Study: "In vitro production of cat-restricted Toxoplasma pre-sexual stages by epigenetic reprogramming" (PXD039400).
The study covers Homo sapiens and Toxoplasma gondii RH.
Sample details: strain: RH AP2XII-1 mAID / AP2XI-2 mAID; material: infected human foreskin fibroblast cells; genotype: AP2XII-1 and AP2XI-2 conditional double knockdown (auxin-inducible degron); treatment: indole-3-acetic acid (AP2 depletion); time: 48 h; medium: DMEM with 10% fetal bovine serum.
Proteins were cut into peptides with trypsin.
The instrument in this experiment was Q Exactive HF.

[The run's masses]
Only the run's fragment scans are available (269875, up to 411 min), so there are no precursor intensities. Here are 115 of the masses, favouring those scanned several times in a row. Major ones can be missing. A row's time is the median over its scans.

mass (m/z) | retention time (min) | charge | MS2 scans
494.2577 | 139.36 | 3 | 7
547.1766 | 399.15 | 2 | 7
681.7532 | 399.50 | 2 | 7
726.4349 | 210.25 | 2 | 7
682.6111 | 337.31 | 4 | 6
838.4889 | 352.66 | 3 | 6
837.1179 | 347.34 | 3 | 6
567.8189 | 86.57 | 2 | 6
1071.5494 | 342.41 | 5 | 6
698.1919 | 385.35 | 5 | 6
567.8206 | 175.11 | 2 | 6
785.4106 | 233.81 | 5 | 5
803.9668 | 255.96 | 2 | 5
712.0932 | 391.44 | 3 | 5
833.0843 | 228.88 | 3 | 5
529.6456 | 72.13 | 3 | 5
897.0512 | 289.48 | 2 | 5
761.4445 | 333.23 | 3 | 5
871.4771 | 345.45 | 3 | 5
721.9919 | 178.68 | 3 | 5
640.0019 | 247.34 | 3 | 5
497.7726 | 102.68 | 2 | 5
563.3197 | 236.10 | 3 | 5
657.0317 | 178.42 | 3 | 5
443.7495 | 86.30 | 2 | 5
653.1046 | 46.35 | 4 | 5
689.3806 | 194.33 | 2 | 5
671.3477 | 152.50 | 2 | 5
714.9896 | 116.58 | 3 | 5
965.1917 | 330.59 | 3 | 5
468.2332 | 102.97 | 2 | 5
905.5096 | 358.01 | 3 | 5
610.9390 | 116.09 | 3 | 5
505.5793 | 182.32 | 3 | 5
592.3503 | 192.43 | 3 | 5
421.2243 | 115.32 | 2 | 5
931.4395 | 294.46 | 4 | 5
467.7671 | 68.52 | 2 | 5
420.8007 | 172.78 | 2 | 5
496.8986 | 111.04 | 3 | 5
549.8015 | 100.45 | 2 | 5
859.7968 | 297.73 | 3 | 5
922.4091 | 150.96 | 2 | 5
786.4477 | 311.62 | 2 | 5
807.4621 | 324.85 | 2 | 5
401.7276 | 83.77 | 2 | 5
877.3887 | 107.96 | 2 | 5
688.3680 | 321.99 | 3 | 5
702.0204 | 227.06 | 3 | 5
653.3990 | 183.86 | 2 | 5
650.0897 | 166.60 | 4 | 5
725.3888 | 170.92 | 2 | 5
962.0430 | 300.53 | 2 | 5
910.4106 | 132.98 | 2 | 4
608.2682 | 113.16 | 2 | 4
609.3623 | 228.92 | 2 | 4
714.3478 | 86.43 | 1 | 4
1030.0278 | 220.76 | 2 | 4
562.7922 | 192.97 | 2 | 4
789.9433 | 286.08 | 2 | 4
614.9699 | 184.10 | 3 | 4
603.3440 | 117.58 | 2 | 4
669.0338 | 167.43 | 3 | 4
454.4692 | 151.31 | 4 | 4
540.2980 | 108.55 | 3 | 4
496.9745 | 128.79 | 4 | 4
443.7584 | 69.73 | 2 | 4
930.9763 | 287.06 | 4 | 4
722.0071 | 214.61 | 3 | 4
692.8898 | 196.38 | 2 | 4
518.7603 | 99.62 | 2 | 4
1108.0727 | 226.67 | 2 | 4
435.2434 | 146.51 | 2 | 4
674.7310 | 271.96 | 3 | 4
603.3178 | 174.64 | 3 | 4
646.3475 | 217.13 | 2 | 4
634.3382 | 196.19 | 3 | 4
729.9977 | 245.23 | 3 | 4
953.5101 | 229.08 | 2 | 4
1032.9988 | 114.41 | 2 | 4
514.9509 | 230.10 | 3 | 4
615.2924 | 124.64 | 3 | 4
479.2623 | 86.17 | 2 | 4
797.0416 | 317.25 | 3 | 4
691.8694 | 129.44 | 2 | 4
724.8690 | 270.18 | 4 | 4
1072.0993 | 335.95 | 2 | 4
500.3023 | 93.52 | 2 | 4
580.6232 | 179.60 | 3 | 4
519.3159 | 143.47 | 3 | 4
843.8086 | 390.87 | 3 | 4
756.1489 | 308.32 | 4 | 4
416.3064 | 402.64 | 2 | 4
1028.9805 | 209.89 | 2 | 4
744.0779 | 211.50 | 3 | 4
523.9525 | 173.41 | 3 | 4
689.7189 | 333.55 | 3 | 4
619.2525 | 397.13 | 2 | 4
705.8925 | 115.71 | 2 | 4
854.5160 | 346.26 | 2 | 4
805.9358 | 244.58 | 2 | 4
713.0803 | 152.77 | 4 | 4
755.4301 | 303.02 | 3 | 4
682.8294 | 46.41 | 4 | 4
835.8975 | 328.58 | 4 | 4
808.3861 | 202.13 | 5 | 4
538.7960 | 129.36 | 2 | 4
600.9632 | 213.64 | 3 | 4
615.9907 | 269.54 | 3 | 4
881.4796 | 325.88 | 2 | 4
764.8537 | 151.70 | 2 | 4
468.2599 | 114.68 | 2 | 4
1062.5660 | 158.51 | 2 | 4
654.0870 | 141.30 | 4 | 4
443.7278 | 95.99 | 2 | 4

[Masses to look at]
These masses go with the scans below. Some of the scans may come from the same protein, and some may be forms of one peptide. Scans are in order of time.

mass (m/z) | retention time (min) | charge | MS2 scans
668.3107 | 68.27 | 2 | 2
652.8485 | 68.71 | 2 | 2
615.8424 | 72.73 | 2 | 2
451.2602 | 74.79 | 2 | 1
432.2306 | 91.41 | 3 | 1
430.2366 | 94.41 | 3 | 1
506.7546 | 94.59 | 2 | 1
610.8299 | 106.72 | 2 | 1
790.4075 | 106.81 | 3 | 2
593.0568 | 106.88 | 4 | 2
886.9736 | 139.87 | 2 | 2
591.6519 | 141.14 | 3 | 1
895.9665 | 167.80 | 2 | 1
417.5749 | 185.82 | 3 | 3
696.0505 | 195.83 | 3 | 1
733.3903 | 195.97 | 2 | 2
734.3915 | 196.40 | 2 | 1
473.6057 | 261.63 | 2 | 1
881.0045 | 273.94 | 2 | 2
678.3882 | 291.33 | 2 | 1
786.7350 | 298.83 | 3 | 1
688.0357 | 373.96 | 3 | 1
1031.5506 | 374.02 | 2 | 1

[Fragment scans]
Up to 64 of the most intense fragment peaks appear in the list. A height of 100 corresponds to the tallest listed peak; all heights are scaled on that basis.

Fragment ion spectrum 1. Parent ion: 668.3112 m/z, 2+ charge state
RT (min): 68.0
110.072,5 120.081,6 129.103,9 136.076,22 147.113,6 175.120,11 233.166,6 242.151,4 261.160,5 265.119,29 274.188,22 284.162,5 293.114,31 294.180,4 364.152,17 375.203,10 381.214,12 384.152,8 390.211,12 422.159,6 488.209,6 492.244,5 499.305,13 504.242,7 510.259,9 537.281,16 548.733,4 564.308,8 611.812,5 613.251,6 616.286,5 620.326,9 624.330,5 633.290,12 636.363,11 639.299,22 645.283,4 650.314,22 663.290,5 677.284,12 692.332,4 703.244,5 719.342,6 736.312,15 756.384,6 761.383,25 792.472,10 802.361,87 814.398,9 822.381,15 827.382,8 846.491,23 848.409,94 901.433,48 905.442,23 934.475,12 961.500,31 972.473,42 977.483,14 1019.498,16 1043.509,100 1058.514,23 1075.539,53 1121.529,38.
Fragment ions:
* 147.113 = y1+
* 294.180 = y2+
* 381.214 = y3+
* 510.259 = y4+
* 639.299 = y5+
* 802.361 = y6+
* 901.433 = y7+
* 972.473 = y8+
* 1043.509 = y9+
* 293.114 = b2+
* 364.152 = b3+
* 129.103 = y1-H2O+
* 492.244 = y4-H2O+
* 265.119 = a2+
* 242.151 = internal AAV
* 422.159 = internal YEE
* 120.081 = imm. F
* 136.076 = imm. Y
Leading candidate: YEAAVYEESFK [99%]
From: Putative RNA-binding protein (BN1205_047620, B9QG18, Toxoplasma gondii)

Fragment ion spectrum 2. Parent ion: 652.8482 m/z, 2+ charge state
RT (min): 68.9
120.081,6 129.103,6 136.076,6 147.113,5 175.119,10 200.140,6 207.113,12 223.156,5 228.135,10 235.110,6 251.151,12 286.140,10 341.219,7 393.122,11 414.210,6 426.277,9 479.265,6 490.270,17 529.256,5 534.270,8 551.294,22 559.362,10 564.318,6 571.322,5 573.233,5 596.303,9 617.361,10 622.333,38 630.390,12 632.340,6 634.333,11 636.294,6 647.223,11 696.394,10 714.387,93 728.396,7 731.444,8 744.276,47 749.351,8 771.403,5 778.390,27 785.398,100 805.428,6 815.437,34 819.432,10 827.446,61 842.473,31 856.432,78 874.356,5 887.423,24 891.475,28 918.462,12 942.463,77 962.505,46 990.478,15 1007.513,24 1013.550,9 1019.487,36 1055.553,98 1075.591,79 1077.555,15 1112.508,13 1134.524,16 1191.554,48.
Fragment ions:
* 147.113 = y1+
* 490.270 = y4+
* 778.390 = y6+
* 891.475 = y7+
* 1077.555 = y8+
* 596.303 = y9++
* 228.135 = b2+
* 414.210 = b3+
* 815.437 = b6+
* 129.103 = y1-H2O+
* 200.140 = a2+
Leading candidate: INWLC(+57.02)KPVM(+15.99)K [90%]
From: Ribosomal protein L15 (BN1205_069230, B9PN66, Toxoplasma gondii)

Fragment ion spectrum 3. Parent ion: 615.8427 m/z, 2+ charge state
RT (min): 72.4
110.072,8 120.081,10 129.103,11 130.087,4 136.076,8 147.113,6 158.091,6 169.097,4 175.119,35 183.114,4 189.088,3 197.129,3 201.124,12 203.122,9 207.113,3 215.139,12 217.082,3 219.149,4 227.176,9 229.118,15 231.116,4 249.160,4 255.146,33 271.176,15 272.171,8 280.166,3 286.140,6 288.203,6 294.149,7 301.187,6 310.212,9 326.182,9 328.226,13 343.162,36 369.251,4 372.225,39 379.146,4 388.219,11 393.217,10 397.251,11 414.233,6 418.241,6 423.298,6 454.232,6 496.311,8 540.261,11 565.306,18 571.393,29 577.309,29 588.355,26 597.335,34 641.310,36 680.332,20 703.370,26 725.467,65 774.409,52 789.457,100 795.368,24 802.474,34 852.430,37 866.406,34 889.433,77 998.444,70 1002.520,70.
Fragment ions:
* 147.113 = y1+
* 294.149 = y2+
* 393.217 = y3+
* 789.457 = y7+
* 229.118 = b2+
* 343.162 = b3+
* 129.103 = y1-H2O+
* 130.087 = y1-NH3+
* 201.124 = a2+
Leading candidate: VENVPSLVVM(+15.99)K [99%]
From: Putative RNA-binding protein (BN1205_047620, B9QG18, Toxoplasma gondii)

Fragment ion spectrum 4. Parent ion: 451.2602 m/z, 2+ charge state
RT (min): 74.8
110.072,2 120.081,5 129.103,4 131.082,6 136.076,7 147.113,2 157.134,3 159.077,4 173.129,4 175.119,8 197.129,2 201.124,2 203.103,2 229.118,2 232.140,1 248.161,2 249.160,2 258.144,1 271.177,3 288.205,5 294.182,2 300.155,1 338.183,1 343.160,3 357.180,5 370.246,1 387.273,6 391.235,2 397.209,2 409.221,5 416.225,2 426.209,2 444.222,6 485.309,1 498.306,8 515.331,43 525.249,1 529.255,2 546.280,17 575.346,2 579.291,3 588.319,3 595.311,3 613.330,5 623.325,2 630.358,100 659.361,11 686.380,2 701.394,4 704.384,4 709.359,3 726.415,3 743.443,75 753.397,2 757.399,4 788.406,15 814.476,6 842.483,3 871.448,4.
Fragment ions:
* 175.119 = y1+
* 288.205 = y2+
* 387.273 = y3+
* 515.331 = y4+
* 630.358 = y5+
* 743.443 = y6+
* 814.476 = y7+
* 159.077 = b2+
* 271.177 = y2-NH3+
* 370.246 = y3-NH3+
* 498.306 = y4-NH3+
* 613.330 = y5-NH3+
* 726.415 = y6-NH3+
* 131.082 = a2+
* 201.124 = internal LD-CO
* 229.118 = internal LD
* 300.155 = internal ALD
* 343.160 = internal DQV
* 357.180 = internal LDQ
Leading candidate: SALDQVLR [99%]
From: Putative RNA-binding protein (BN1205_047620, B9QG18, Toxoplasma gondii)
Another precursor seems to contribute: LALDM(+15.99)EIHAYR (3+, m/z 449.90): y2+ 338.183, y3+ 409.221, y4+ 546.280, y5+ 659.361, y6+ 788.406

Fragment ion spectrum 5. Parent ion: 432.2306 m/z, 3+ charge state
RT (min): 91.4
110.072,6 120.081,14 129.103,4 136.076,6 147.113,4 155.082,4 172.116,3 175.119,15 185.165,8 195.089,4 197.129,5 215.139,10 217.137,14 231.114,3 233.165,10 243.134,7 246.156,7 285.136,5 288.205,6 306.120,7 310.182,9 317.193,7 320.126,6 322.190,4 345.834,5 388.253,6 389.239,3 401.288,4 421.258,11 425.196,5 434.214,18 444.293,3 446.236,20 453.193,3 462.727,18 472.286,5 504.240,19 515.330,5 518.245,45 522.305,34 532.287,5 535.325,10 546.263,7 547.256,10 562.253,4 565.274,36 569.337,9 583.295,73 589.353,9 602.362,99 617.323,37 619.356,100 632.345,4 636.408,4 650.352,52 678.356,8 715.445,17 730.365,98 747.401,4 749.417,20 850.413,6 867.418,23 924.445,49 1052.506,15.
Fragment ions:
* 175.119 = y1+
* 246.156 = y2+
* 504.240 = y4+
* 617.323 = y5+
* 322.190 = b3+
* 565.274 = b5+
* 678.356 = b6+
* 547.256 = b5-H2O+
* 110.072 = imm. H
Leading candidate: HAIQDILEEAR [90%]
From: Bcs1 protein, putative (BN1205_103360, V4YU24, Toxoplasma gondii)

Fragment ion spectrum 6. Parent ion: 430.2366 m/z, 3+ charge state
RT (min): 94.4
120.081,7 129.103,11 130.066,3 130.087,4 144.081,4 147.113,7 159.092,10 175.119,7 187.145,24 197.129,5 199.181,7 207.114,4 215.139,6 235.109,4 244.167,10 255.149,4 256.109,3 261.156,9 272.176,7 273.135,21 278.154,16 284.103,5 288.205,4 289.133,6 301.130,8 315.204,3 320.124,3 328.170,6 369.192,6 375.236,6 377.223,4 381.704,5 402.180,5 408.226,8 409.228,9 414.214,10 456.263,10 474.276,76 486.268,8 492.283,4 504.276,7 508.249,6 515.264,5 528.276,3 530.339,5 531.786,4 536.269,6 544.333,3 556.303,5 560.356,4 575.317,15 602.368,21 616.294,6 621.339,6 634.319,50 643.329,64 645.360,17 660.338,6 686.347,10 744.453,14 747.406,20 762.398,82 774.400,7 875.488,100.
Relative to scan 2, the neutral mass is about 15.99 Da lighter. Recurring here: that scan's b3+ and y1+. Shifted by that mass: that scan's y4+ to 474.276, y6+ to 762.398, y7+ to 875.488.
Fragment ions:
* 147.113 = y1+
* 278.154 = y2+
* 377.223 = y3+
* 474.276 = y4+
* 602.368 = y5+
* 762.398 = y6+
* 381.704 = y6++
* 875.488 = y7+
* 414.214 = b3+
* 129.103 = y1-H2O+
* 130.087 = y1-NH3+
* 456.263 = y4-H2O+
* 197.129 = internal PV
* 273.135 = internal NW-CO
* 289.133 = internal C(+57.02)K
* 301.130 = internal NW
* 328.170 = internal PVM
* 159.092 = imm. W
Leading candidate: INWLC(+57.02)KPVMK [99%]
From: Ribosomal protein L15 (BN1205_069230, B9PN66, Toxoplasma gondii)

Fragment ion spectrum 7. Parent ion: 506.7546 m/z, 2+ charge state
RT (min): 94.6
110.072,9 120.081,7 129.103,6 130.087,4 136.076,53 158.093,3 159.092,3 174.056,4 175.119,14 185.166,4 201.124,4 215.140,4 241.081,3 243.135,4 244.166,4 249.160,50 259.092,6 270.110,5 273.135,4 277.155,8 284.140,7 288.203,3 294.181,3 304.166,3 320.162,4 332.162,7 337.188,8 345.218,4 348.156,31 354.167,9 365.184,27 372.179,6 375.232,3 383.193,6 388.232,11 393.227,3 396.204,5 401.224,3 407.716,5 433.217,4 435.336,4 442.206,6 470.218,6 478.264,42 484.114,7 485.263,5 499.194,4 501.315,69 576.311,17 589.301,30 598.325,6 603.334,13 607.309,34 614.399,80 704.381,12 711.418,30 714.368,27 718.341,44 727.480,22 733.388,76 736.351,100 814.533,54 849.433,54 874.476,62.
Fragment ions:
* 365.184 = y2+
* 478.264 = y3+
* 607.309 = y4+
* 736.351 = y5+
* 849.433 = y6+
* 277.155 = b2+
* 129.103 = y1-H2O+
* 130.087 = y1-NH3+
* 348.156 = y2-NH3+
* 589.301 = y4-H2O+
* 718.341 = y5-H2O+
* 249.160 = a2+
* 215.140 = internal LE-CO
* 241.081 = internal EE-H2O
* 243.135 = internal LE
* 259.092 = internal EE
* 304.166 = internal LW(+31.99)-CO
* 332.162 = internal LW(+31.99)
* 354.167 = internal LEE-H2O
* 372.179 = internal LEE
* 485.263 = internal LEEL
* 136.076 = imm. Y
* 159.092 = imm. W
Leading candidate: YLEELW(+31.99)K [90%]
From: Ribosomal protein L15 (BN1205_069230, B9PN66, Toxoplasma gondii)

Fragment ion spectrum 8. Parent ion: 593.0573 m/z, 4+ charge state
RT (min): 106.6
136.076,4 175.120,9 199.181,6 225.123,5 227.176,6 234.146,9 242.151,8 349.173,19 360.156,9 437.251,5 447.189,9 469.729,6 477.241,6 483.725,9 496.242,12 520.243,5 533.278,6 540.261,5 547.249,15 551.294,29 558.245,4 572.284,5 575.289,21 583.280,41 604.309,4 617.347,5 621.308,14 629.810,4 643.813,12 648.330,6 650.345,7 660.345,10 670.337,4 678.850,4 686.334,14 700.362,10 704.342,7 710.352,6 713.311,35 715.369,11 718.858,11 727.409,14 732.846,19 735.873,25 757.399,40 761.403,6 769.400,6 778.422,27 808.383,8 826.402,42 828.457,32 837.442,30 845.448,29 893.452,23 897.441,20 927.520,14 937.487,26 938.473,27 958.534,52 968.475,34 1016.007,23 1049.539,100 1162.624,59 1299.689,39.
Fragment ions:
* 175.120 = y1+
* 437.251 = y3+
* 551.294 = y4+
* 778.422 = y6+
* 893.452 = y7+
* 1049.539 = y9+
* 1162.624 = y10+
* 1299.689 = y11+
* 650.345 = y11++
* 769.400 = y13++
* 1016.007 = y18++
* 242.151 = b2+
* 225.123 = b2-NH3+
* 136.076 = imm. Y
Leading candidate: LQPGVSSYTHHIGVDNLNVYR [99%]
From: Putative RNA-binding protein (BN1205_047620, B9QG18, Toxoplasma gondii)

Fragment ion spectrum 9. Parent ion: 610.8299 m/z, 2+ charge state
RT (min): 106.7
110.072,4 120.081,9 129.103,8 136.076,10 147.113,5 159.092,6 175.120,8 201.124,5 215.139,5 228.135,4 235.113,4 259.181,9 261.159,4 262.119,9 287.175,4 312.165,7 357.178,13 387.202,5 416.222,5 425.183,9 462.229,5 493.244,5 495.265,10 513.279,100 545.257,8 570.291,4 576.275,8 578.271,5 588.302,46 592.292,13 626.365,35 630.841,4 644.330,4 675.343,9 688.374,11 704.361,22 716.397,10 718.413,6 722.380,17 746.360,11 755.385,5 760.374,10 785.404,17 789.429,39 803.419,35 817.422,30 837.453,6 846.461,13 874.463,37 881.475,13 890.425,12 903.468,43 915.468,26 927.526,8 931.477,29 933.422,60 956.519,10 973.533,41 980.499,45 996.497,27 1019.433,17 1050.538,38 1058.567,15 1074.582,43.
Fragment ions:
* 175.120 = y1+
* 416.222 = y4+
* 513.279 = y5+
* 626.365 = y6+
* 789.429 = y7+
* 903.468 = y8+
* 1050.538 = y9+
* 312.165 = y3-NH3+
* 495.265 = y5-H2O+
* 578.271 = b5-NH3+
* 425.183 = internal FNY
* 120.081 = imm. F
* 136.076 = imm. Y
Leading candidate: AVFNYIPSPGR [90%]
From: Bcs1 protein, putative (BN1205_103360, V4YU24, Toxoplasma gondii)

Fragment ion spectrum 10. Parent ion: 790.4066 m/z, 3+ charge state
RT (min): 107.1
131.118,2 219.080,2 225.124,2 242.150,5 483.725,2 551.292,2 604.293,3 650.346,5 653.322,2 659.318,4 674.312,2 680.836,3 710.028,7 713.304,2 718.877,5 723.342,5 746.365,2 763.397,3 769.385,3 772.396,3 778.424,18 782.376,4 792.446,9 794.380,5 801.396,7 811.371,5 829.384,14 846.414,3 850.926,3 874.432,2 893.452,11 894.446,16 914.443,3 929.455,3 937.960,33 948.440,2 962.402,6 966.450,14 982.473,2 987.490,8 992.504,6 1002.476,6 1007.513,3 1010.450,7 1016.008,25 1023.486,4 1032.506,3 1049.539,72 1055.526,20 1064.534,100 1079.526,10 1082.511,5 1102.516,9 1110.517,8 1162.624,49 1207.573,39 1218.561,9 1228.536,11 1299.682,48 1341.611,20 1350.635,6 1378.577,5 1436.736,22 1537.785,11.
Same neutral mass as scan 8, at another charge and at about the same time. Shared peaks include that scan's y6+, y7+, y9+, y10+, y11+, y11++, y13++ and y18++.
Fragment ions:
* 551.292 = y4+
* 778.424 = y6+
* 893.452 = y7+
* 992.504 = y8+
* 1049.539 = y9+
* 1162.624 = y10+
* 1299.682 = y11+
* 650.346 = y11++
* 1436.736 = y12+
* 718.877 = y12++
* 1537.785 = y13+
* 769.385 = y13++
* 850.926 = y14++
* 894.446 = y15++
* 937.960 = y16++
* 987.490 = y17++
* 1016.008 = y18++
* 1064.534 = y19++
* 710.028 = y19+++
* 242.150 = b2+
* 1207.573 = b11+
* 604.293 = b11++
* 1032.506 = y9-NH3+
* 929.455 = y16-NH3++
* 1055.526 = y19-H2O++
* 225.124 = b2-NH3+
* 680.836 = b13-NH3++
* 1007.513 = b19-H2O++
Leading candidate: LQPGVSSYTHHIGVDNLNVYR [99%]
From: Putative RNA-binding protein (BN1205_047620, B9QG18, Toxoplasma gondii)

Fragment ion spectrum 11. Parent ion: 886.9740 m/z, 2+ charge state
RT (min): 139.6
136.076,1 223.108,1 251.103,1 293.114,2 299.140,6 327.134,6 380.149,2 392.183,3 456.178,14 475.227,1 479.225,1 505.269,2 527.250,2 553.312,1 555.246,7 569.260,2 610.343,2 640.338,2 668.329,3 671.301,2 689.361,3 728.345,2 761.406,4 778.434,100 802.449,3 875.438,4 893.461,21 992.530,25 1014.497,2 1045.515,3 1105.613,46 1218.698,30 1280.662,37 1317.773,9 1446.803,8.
Fragment ions:
* 610.343 = y5+
* 778.434 = y7+
* 893.461 = y8+
* 992.530 = y9+
* 1105.613 = y10+
* 553.312 = y10++
* 1218.698 = y11+
* 1317.773 = y12+
* 1446.803 = y13+
* 327.134 = b2+
* 456.178 = b3+
* 555.246 = b4+
* 668.329 = b5+
* 761.406 = y7-NH3+
* 299.140 = a2+
* 527.250 = a4+
* 640.338 = a5+
* 293.114 = internal YE
* 392.183 = internal YEV
* 505.269 = internal YEVI
* 136.076 = imm. Y
Leading candidate: YYEVILVDPAHNAIR [99%]
From: Ribosomal protein L15 (BN1205_069230, B9PN66, Toxoplasma gondii)

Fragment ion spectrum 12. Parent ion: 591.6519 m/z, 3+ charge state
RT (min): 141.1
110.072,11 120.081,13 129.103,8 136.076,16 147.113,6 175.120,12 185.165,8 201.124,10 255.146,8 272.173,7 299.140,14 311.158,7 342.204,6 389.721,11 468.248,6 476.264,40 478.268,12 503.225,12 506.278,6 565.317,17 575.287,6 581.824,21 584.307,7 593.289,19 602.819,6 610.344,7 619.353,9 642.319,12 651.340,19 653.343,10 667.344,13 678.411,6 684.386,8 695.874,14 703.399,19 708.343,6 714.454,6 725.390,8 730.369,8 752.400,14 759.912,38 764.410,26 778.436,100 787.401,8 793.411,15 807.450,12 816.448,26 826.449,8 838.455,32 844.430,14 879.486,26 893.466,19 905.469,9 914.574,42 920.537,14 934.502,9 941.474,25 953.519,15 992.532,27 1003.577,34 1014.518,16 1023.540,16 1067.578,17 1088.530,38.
The same neutral mass as scan 11, in a different charge state, but 2 min later. Recurring here: that scan's y5+, y7+, y8+ and y9+.
Fragment ions:
* 175.120 = y1+
* 610.344 = y5+
* 778.436 = y7+
* 389.721 = y7++
* 893.466 = y8+
* 992.532 = y9+
* 299.140 = a2+
* 342.204 = internal EVI
* 110.072 = imm. H
* 136.076 = imm. Y
Leading candidate: YYEVILVDPAHNAIR [90%]
From: Ribosomal protein L15 (BN1205_069230, B9PN66, Toxoplasma gondii)

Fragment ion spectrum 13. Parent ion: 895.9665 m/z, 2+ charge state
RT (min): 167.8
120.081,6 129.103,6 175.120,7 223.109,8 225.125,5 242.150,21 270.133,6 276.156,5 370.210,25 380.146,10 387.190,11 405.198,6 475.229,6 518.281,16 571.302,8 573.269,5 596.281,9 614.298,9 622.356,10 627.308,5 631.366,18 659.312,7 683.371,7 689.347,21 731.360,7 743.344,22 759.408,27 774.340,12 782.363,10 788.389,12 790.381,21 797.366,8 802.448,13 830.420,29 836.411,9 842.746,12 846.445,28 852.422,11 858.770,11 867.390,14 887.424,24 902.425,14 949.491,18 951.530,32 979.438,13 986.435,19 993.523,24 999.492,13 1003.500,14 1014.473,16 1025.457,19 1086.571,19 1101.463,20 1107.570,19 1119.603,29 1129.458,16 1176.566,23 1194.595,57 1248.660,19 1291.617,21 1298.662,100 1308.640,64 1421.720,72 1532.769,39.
Fragment ions:
* 276.156 = y2+
* 405.198 = y3+
* 518.281 = y4+
* 631.366 = y5+
* 846.445 = y7+
* 993.523 = y8+
* 1107.570 = y9+
* 1194.595 = y10+
* 1308.640 = y11+
* 1421.720 = y12+
* 242.150 = b2+
* 370.210 = b3+
* 129.103 = y1-H2O+
* 387.190 = y3-H2O+
* 1291.617 = y11-NH3+
* 1532.769 = y13-NH3+
* 830.420 = y14-H2O++
* 225.125 = b2-NH3+
* 120.081 = imm. F
Leading candidate: IQQLNSNFSQLLEEK [99%]
From: Golgin subfamily B member 1 (GOLGB1, Q14789, Homo sapiens)

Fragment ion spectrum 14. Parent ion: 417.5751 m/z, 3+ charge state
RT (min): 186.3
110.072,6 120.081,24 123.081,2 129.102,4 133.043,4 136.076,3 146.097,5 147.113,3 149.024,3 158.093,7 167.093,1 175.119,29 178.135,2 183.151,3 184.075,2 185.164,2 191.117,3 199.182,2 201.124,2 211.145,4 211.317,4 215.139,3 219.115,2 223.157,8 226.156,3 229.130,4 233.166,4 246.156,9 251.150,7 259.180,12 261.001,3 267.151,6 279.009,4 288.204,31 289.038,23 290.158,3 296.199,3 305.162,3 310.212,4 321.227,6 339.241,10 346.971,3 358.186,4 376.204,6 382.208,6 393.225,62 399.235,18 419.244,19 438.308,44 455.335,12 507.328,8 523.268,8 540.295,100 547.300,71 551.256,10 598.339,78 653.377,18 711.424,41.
Fragment ions:
* 175.119 = y1+
* 246.156 = y2+
* 393.225 = y3+
* 540.295 = y4+
* 653.377 = y5+
* 226.156 = b2+
* 339.241 = b3+
* 438.308 = b4+
* 598.339 = b5+
* 711.424 = b6+
* 158.093 = y1-NH3+
* 229.130 = y2-NH3+
* 523.268 = y4-NH3+
* 321.227 = b3-H2O+
* 211.145 = b4-NH3++
* 191.117 = internal FA-CO
* 219.115 = internal FA
* 310.212 = internal PIV
* 120.081 = imm. F
* 133.043 = imm. C(cam)
Leading candidate: KPIVC(+57.02)LFFAR [99%]
From: Putative RNA-binding protein (BN1205_047620, B9QG18, Toxoplasma gondii)

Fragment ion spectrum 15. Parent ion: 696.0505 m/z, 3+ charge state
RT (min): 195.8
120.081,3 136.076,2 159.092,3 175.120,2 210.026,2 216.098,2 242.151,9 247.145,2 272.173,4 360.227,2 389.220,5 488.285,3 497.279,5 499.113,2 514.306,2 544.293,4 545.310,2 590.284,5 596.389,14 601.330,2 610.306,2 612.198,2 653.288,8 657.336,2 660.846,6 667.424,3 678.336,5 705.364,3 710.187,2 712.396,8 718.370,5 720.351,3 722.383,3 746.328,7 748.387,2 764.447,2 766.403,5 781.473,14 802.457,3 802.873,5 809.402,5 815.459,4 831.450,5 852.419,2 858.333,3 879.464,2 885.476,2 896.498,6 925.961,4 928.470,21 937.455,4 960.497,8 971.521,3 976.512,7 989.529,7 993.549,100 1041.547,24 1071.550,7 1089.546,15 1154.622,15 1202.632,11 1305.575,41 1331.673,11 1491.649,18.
Fragment ions:
* 590.284 = y5+
* 718.370 = y6+
* 831.450 = y7+
* 960.497 = y8+
* 1089.546 = y9+
* 1202.632 = y10+
* 1331.673 = y11+
* 766.403 = y13++
* 242.151 = b3+
* 1071.550 = y9-H2O+
* 657.336 = y11-H2O++
Leading candidate: GALLLSSIELEELKAENEK [99%]
From: Golgin subfamily B member 1 (GOLGB1, Q14789, Homo sapiens)

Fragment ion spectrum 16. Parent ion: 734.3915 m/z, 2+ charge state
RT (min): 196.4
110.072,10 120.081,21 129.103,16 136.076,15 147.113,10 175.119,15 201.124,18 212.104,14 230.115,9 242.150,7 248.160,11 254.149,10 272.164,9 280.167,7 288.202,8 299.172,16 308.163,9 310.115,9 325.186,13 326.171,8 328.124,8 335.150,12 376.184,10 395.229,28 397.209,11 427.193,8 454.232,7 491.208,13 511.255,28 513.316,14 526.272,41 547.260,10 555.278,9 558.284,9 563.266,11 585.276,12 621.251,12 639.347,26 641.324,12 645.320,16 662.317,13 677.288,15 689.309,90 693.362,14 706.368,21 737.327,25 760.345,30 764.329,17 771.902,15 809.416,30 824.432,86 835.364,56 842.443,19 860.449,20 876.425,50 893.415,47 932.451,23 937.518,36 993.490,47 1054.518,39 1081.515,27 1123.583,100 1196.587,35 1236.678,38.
Fragment ions:
* 147.113 = y1+
* 248.160 = y2+
* 395.229 = y3+
* 526.272 = y4+
* 639.347 = y5+
* 824.432 = y7+
* 937.518 = y8+
* 1123.583 = y10+
* 1236.678 = y11+
* 230.115 = b2+
* 129.103 = y1-H2O+
* 212.104 = b2-H2O+
* 325.186 = b3-H2O+
* 326.171 = b3-NH3+
* 397.209 = b4-NH3+
* 511.255 = b5-H2O+
* 809.416 = b8-H2O+
* 1054.518 = b10-NH3+
* 299.172 = internal IGQ
* 120.081 = imm. F
Leading candidate: QTIADIGQIMFTK as its M+2 isotope [99%]
From: Translation initiation factor eIF2B subunit alpha (BN1205_009100, B9QHW9, Toxoplasma gondii)

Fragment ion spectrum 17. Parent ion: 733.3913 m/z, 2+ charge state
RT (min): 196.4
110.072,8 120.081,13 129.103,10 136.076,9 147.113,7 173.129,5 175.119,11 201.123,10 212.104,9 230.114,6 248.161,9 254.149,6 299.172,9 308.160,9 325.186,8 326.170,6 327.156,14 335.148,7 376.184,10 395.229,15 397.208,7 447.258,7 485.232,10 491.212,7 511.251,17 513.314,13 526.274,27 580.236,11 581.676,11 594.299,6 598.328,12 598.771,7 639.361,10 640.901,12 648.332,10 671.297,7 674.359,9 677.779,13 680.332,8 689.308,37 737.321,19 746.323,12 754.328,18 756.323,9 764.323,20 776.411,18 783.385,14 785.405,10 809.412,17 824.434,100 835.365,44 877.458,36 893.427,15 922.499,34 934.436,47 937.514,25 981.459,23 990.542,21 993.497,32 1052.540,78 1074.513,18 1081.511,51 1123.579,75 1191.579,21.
Fragment ions:
* 147.113 = y1+
* 248.161 = y2+
* 395.229 = y3+
* 526.274 = y4+
* 639.361 = y5+
* 824.434 = y7+
* 937.514 = y8+
* 1052.540 = y9+
* 1123.579 = y10+
* 230.114 = b2+
* 129.103 = y1-H2O+
* 212.104 = b2-H2O+
* 325.186 = b3-H2O+
* 326.170 = b3-NH3+
* 397.208 = b4-NH3+
* 511.251 = b5-H2O+
* 809.412 = b8-H2O+
* 922.499 = b9-H2O+
* 299.172 = internal IGQ
* 120.081 = imm. F
Leading candidate: QTIADIGQIMFTK [99%]
From: Translation initiation factor eIF2B subunit alpha (BN1205_009100, B9QHW9, Toxoplasma gondii)

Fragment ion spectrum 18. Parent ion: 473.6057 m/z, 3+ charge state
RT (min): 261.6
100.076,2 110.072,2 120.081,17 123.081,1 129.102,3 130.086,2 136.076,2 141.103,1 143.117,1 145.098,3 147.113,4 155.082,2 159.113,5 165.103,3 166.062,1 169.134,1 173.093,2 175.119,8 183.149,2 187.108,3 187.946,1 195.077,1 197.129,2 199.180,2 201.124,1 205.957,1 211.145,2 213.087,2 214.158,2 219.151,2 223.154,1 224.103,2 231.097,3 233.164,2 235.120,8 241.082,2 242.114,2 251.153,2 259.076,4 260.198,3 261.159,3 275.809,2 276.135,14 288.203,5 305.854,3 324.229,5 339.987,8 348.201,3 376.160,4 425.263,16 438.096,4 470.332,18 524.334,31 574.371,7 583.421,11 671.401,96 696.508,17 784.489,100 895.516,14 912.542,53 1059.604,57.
Fragment ions:
* 175.119 = y1+
* 288.203 = y2+
* 425.263 = y3+
* 524.334 = y4+
* 671.401 = y5+
* 784.489 = y6+
* 912.542 = y7+
* 1059.604 = y8+
* 173.093 = b2+
* 895.516 = y7-NH3+
* 155.082 = b2-H2O+
* 242.114 = b3-H2O+
* 145.098 = a2+
* 159.113 = internal SV-CO
* 187.108 = internal SV
* 223.154 = internal HL-CO
* 233.164 = internal LF-CO
* 251.153 = internal HL
* 261.159 = internal LF
* 276.135 = internal FQ
* 110.072 = imm. H
* 120.081 = imm. F
Leading candidate: ATSVFQLFVHLR as its M+1 isotope [99%]
From: Translation initiation factor eIF2B subunit alpha (BN1205_009100, B9QHW9, Toxoplasma gondii)

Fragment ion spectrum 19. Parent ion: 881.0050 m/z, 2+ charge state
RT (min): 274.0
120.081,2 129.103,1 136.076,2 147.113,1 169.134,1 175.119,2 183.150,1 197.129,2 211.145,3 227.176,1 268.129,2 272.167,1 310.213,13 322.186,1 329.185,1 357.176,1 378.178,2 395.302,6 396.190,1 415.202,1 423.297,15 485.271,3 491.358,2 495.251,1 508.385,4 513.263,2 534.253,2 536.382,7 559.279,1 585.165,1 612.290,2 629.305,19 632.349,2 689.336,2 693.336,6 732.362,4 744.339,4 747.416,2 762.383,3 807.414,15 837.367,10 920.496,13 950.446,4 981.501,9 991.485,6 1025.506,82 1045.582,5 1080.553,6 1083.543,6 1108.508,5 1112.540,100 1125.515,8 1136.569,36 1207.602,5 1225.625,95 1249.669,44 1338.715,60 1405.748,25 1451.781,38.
Fragment ions:
* 175.119 = y1+
* 629.305 = y4+
* 744.339 = y5+
* 1025.506 = y8+
* 513.263 = y8++
* 1112.540 = y9+
* 1225.625 = y10+
* 1338.715 = y11+
* 1451.781 = y12+
* 211.145 = b2+
* 310.213 = b3+
* 423.297 = b4+
* 536.382 = b5+
* 183.150 = a2+
* 395.302 = a4+
* 508.385 = a5+
* 169.134 = internal PV-CO
* 197.129 = internal PV
* 227.176 = internal LL
* 357.176 = internal LDQ
* 136.076 = imm. Y
Leading candidate: LPVLLLSPALDQYYR [99%]
From: Putative transmembrane protein (BN1205_041440, B9Q3D5, Toxoplasma gondii)

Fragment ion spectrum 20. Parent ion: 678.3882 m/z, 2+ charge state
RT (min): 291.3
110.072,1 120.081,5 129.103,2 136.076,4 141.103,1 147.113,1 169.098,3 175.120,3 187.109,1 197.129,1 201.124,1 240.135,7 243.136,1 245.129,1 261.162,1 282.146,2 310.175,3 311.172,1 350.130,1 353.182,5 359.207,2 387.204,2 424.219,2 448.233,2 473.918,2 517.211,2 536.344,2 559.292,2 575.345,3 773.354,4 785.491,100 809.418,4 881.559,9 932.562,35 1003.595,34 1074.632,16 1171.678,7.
Fragment ions:
* 175.120 = y1+
* 575.345 = y5+
* 785.491 = y7+
* 932.562 = y8+
* 1003.595 = y9+
* 1074.632 = y10+
* 1171.678 = y11+
* 282.146 = b3+
* 353.182 = b4+
* 424.219 = b5+
* 245.129 = y2-NH3+
* 141.103 = internal AP-CO
* 169.098 = internal AP
* 201.124 = internal LS
* 240.135 = internal APA
* 311.172 = internal APAA
* 387.204 = internal PAAF
* 120.081 = imm. F
Leading candidate: (+42.01)-AAPAAFPLSLLSR [99%]
From: Bcs1 protein, putative (BN1205_103360, V4YU24, Toxoplasma gondii)

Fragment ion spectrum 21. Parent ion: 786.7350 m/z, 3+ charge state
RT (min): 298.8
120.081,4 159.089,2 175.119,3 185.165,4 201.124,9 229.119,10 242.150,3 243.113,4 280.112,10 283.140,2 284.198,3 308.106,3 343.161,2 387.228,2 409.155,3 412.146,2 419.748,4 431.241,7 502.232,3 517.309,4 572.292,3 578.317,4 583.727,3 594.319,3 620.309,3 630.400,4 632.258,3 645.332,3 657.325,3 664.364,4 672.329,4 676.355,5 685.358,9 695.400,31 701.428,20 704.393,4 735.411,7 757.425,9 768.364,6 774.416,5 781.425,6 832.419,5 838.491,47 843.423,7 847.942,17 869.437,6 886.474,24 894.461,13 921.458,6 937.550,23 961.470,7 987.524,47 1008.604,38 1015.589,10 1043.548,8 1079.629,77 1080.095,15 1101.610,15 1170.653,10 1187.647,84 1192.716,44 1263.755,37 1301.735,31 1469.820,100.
Fragment ions:
* 175.119 = y1+
* 517.309 = y5+
* 630.400 = y6+
* 701.428 = y7+
* 838.491 = y8+
* 419.748 = y8++
* 937.550 = y9+
* 1008.604 = y10+
* 1079.629 = y11+
* 1192.716 = y12+
* 1263.755 = y13+
* 308.106 = b2+
* 409.155 = b3+
* 280.112 = a2+
* 242.150 = internal AAV
* 343.161 = internal NDL
* 120.081 = imm. F
Leading candidate: C(+57.02)FTSEQNDLALAAVHALGTIAR [99%]
From: Translation initiation factor eIF2B subunit alpha (BN1205_009100, B9QHW9, Toxoplasma gondii)

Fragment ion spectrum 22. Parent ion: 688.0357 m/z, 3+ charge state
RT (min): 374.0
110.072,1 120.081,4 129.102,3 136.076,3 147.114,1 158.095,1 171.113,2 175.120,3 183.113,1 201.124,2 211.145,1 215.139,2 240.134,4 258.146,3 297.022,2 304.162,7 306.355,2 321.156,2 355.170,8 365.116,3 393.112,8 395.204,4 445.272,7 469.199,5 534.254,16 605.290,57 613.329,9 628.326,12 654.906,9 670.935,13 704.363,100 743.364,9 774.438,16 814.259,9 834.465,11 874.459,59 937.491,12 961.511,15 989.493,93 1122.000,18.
Fragment ions:
* 175.120 = y1+
* 304.162 = y2+
* 534.254 = y4+
* 605.290 = y5+
* 704.363 = y6+
* 874.459 = y8+
* 989.493 = y9+
* 258.146 = b3+
* 158.095 = y1-NH3+
* 240.134 = b3-H2O+
* 129.102 = a2+
* 171.113 = internal GL
* 183.113 = internal VT-H2O
* 201.124 = internal VT
* 120.081 = imm. F
Leading candidate: GVTFSGLLNALDGIVATEER [90%]
From: Bcs1 protein, putative (BN1205_103360, V4YU24, Toxoplasma gondii)

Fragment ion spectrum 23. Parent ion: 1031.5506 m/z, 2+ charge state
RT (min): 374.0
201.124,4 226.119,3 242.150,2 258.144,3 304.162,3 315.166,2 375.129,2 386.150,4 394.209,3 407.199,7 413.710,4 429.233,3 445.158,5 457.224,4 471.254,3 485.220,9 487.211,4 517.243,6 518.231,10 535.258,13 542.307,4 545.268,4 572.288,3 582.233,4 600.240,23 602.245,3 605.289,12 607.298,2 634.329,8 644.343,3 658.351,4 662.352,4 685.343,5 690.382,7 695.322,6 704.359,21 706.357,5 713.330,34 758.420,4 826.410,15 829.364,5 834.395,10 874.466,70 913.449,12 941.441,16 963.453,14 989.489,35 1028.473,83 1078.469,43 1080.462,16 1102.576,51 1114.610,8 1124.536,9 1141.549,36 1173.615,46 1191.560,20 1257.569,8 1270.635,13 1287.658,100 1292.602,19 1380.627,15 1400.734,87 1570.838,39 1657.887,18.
The same neutral mass as scan 22, at another charge and at about the same time. Shared peaks include scan 22's b3+, y2+, y5+, y6+, y8+ and y9+.
Fragment ions:
* 304.162 = y2+
* 605.289 = y5+
* 704.359 = y6+
* 874.466 = y8+
* 989.489 = y9+
* 1102.576 = y10+
* 1173.615 = y11+
* 1287.658 = y12+
* 1400.734 = y13+
* 1570.838 = y15+
* 1657.887 = y16+
* 258.144 = b3+
* 662.352 = b7+
* 1270.635 = y12-NH3+
* 201.124 = internal VT
Leading candidate: GVTFSGLLNALDGIVATEER [98%]
From: Bcs1 protein, putative (BN1205_103360, V4YU24, Toxoplasma gondii)
Another precursor seems to contribute: DIPQC(+57.02)VDILSDILLNSTIDEEAVQMEK (3+, m/z 1030.18): y3+ 407.199, y4+ 535.258, b6+ 713.330, b8+ 941.441, y8+ 963.453, y9+ 1078.469, y10+ 1191.560, y11+ 1292.602

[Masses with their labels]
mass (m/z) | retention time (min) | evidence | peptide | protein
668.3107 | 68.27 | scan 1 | YEAAVYEESFK | Putative RNA-binding protein (B9QG18)
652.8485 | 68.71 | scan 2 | INWLC(+57.02)KPVM(+15.99)K | Ribosomal protein L15 (B9PN66)
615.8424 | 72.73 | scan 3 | VENVPSLVVM(+15.99)K | Putative RNA-binding protein (B9QG18)
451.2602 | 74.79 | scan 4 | SALDQVLR | Putative RNA-binding protein (B9QG18)
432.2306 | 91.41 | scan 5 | HAIQDILEEAR | Bcs1 protein, putative (V4YU24)
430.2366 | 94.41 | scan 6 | INWLC(+57.02)KPVMK | Ribosomal protein L15 (B9PN66)
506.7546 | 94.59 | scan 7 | YLEELW(+31.99)K | Ribosomal protein L15 (B9PN66)
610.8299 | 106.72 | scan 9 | AVFNYIPSPGR | Bcs1 protein, putative (V4YU24)
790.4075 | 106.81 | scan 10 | LQPGVSSYTHHIGVDNLNVYR | Putative RNA-binding protein (B9QG18)
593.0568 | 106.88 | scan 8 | LQPGVSSYTHHIGVDNLNVYR | Putative RNA-binding protein (B9QG18)
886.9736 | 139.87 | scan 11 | YYEVILVDPAHNAIR | Ribosomal protein L15 (B9PN66)
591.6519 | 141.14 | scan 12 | YYEVILVDPAHNAIR | Ribosomal protein L15 (B9PN66)
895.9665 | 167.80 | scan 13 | IQQLNSNFSQLLEEK | GOLGB1
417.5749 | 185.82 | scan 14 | KPIVC(+57.02)LFFAR | Putative RNA-binding protein (B9QG18)
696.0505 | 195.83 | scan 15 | GALLLSSIELEELKAENEK | GOLGB1
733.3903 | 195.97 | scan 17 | QTIADIGQIMFTK | Translation initiation factor eIF2B subunit alpha (B9QHW9)
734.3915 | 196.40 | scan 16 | QTIADIGQIMFTK as its M+2 isotope | Translation initiation factor eIF2B subunit alpha (B9QHW9)
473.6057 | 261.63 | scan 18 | ATSVFQLFVHLR as its M+1 isotope | Translation initiation factor eIF2B subunit alpha (B9QHW9)
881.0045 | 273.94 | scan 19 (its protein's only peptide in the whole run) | LPVLLLSPALDQYYR | Putative transmembrane protein (B9Q3D5) (rests on one peptide)
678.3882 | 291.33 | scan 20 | (+42.01)-AAPAAFPLSLLSR | Bcs1 protein, putative (V4YU24)
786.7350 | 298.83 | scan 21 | C(+57.02)FTSEQNDLALAAVHALGTIAR | Translation initiation factor eIF2B subunit alpha (B9QHW9)
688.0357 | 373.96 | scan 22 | GVTFSGLLNALDGIVATEER | Bcs1 protein, putative (V4YU24)
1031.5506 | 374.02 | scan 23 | GVTFSGLLNALDGIVATEER | Bcs1 protein, putative (V4YU24)

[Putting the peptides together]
- Scans 1, 3, 4, 8, 10 and 14: 5 peptides of Putative RNA-binding protein (BN1205_047620, B9QG18, Toxoplasma gondii). These scans cover residues 125-145, 187-197, 224-231 and 241-261 of its 267 residues.
- Scans 2, 6, 7, 11 and 12: 3 peptides of Ribosomal protein L15 (BN1205_069230, B9PN66, Toxoplasma gondii). These scans cover residues 6-12, 130-144 and 149-158 of its 205 residues.
- Scans 5, 9, 20, 22 and 23: 4 peptides of Bcs1 protein, putative (BN1205_103360, V4YU24, Toxoplasma gondii). These scans cover residues 2-14, 143-153, 195-205 and 362-381 of its 533 residues.
- Scans 13 and 15: 2 peptides of Golgin subfamily B member 1 (GOLGB1, Q14789, Homo sapiens). These scans cover residues 485-503 and 3048-3062 of its 3259 residues.
- Scans 16, 17, 18 and 21: 3 peptides of Translation initiation factor eIF2B subunit alpha (BN1205_009100, B9QHW9, Toxoplasma gondii). These scans cover residues 68-89, 93-104 and 183-195 of its 389 residues.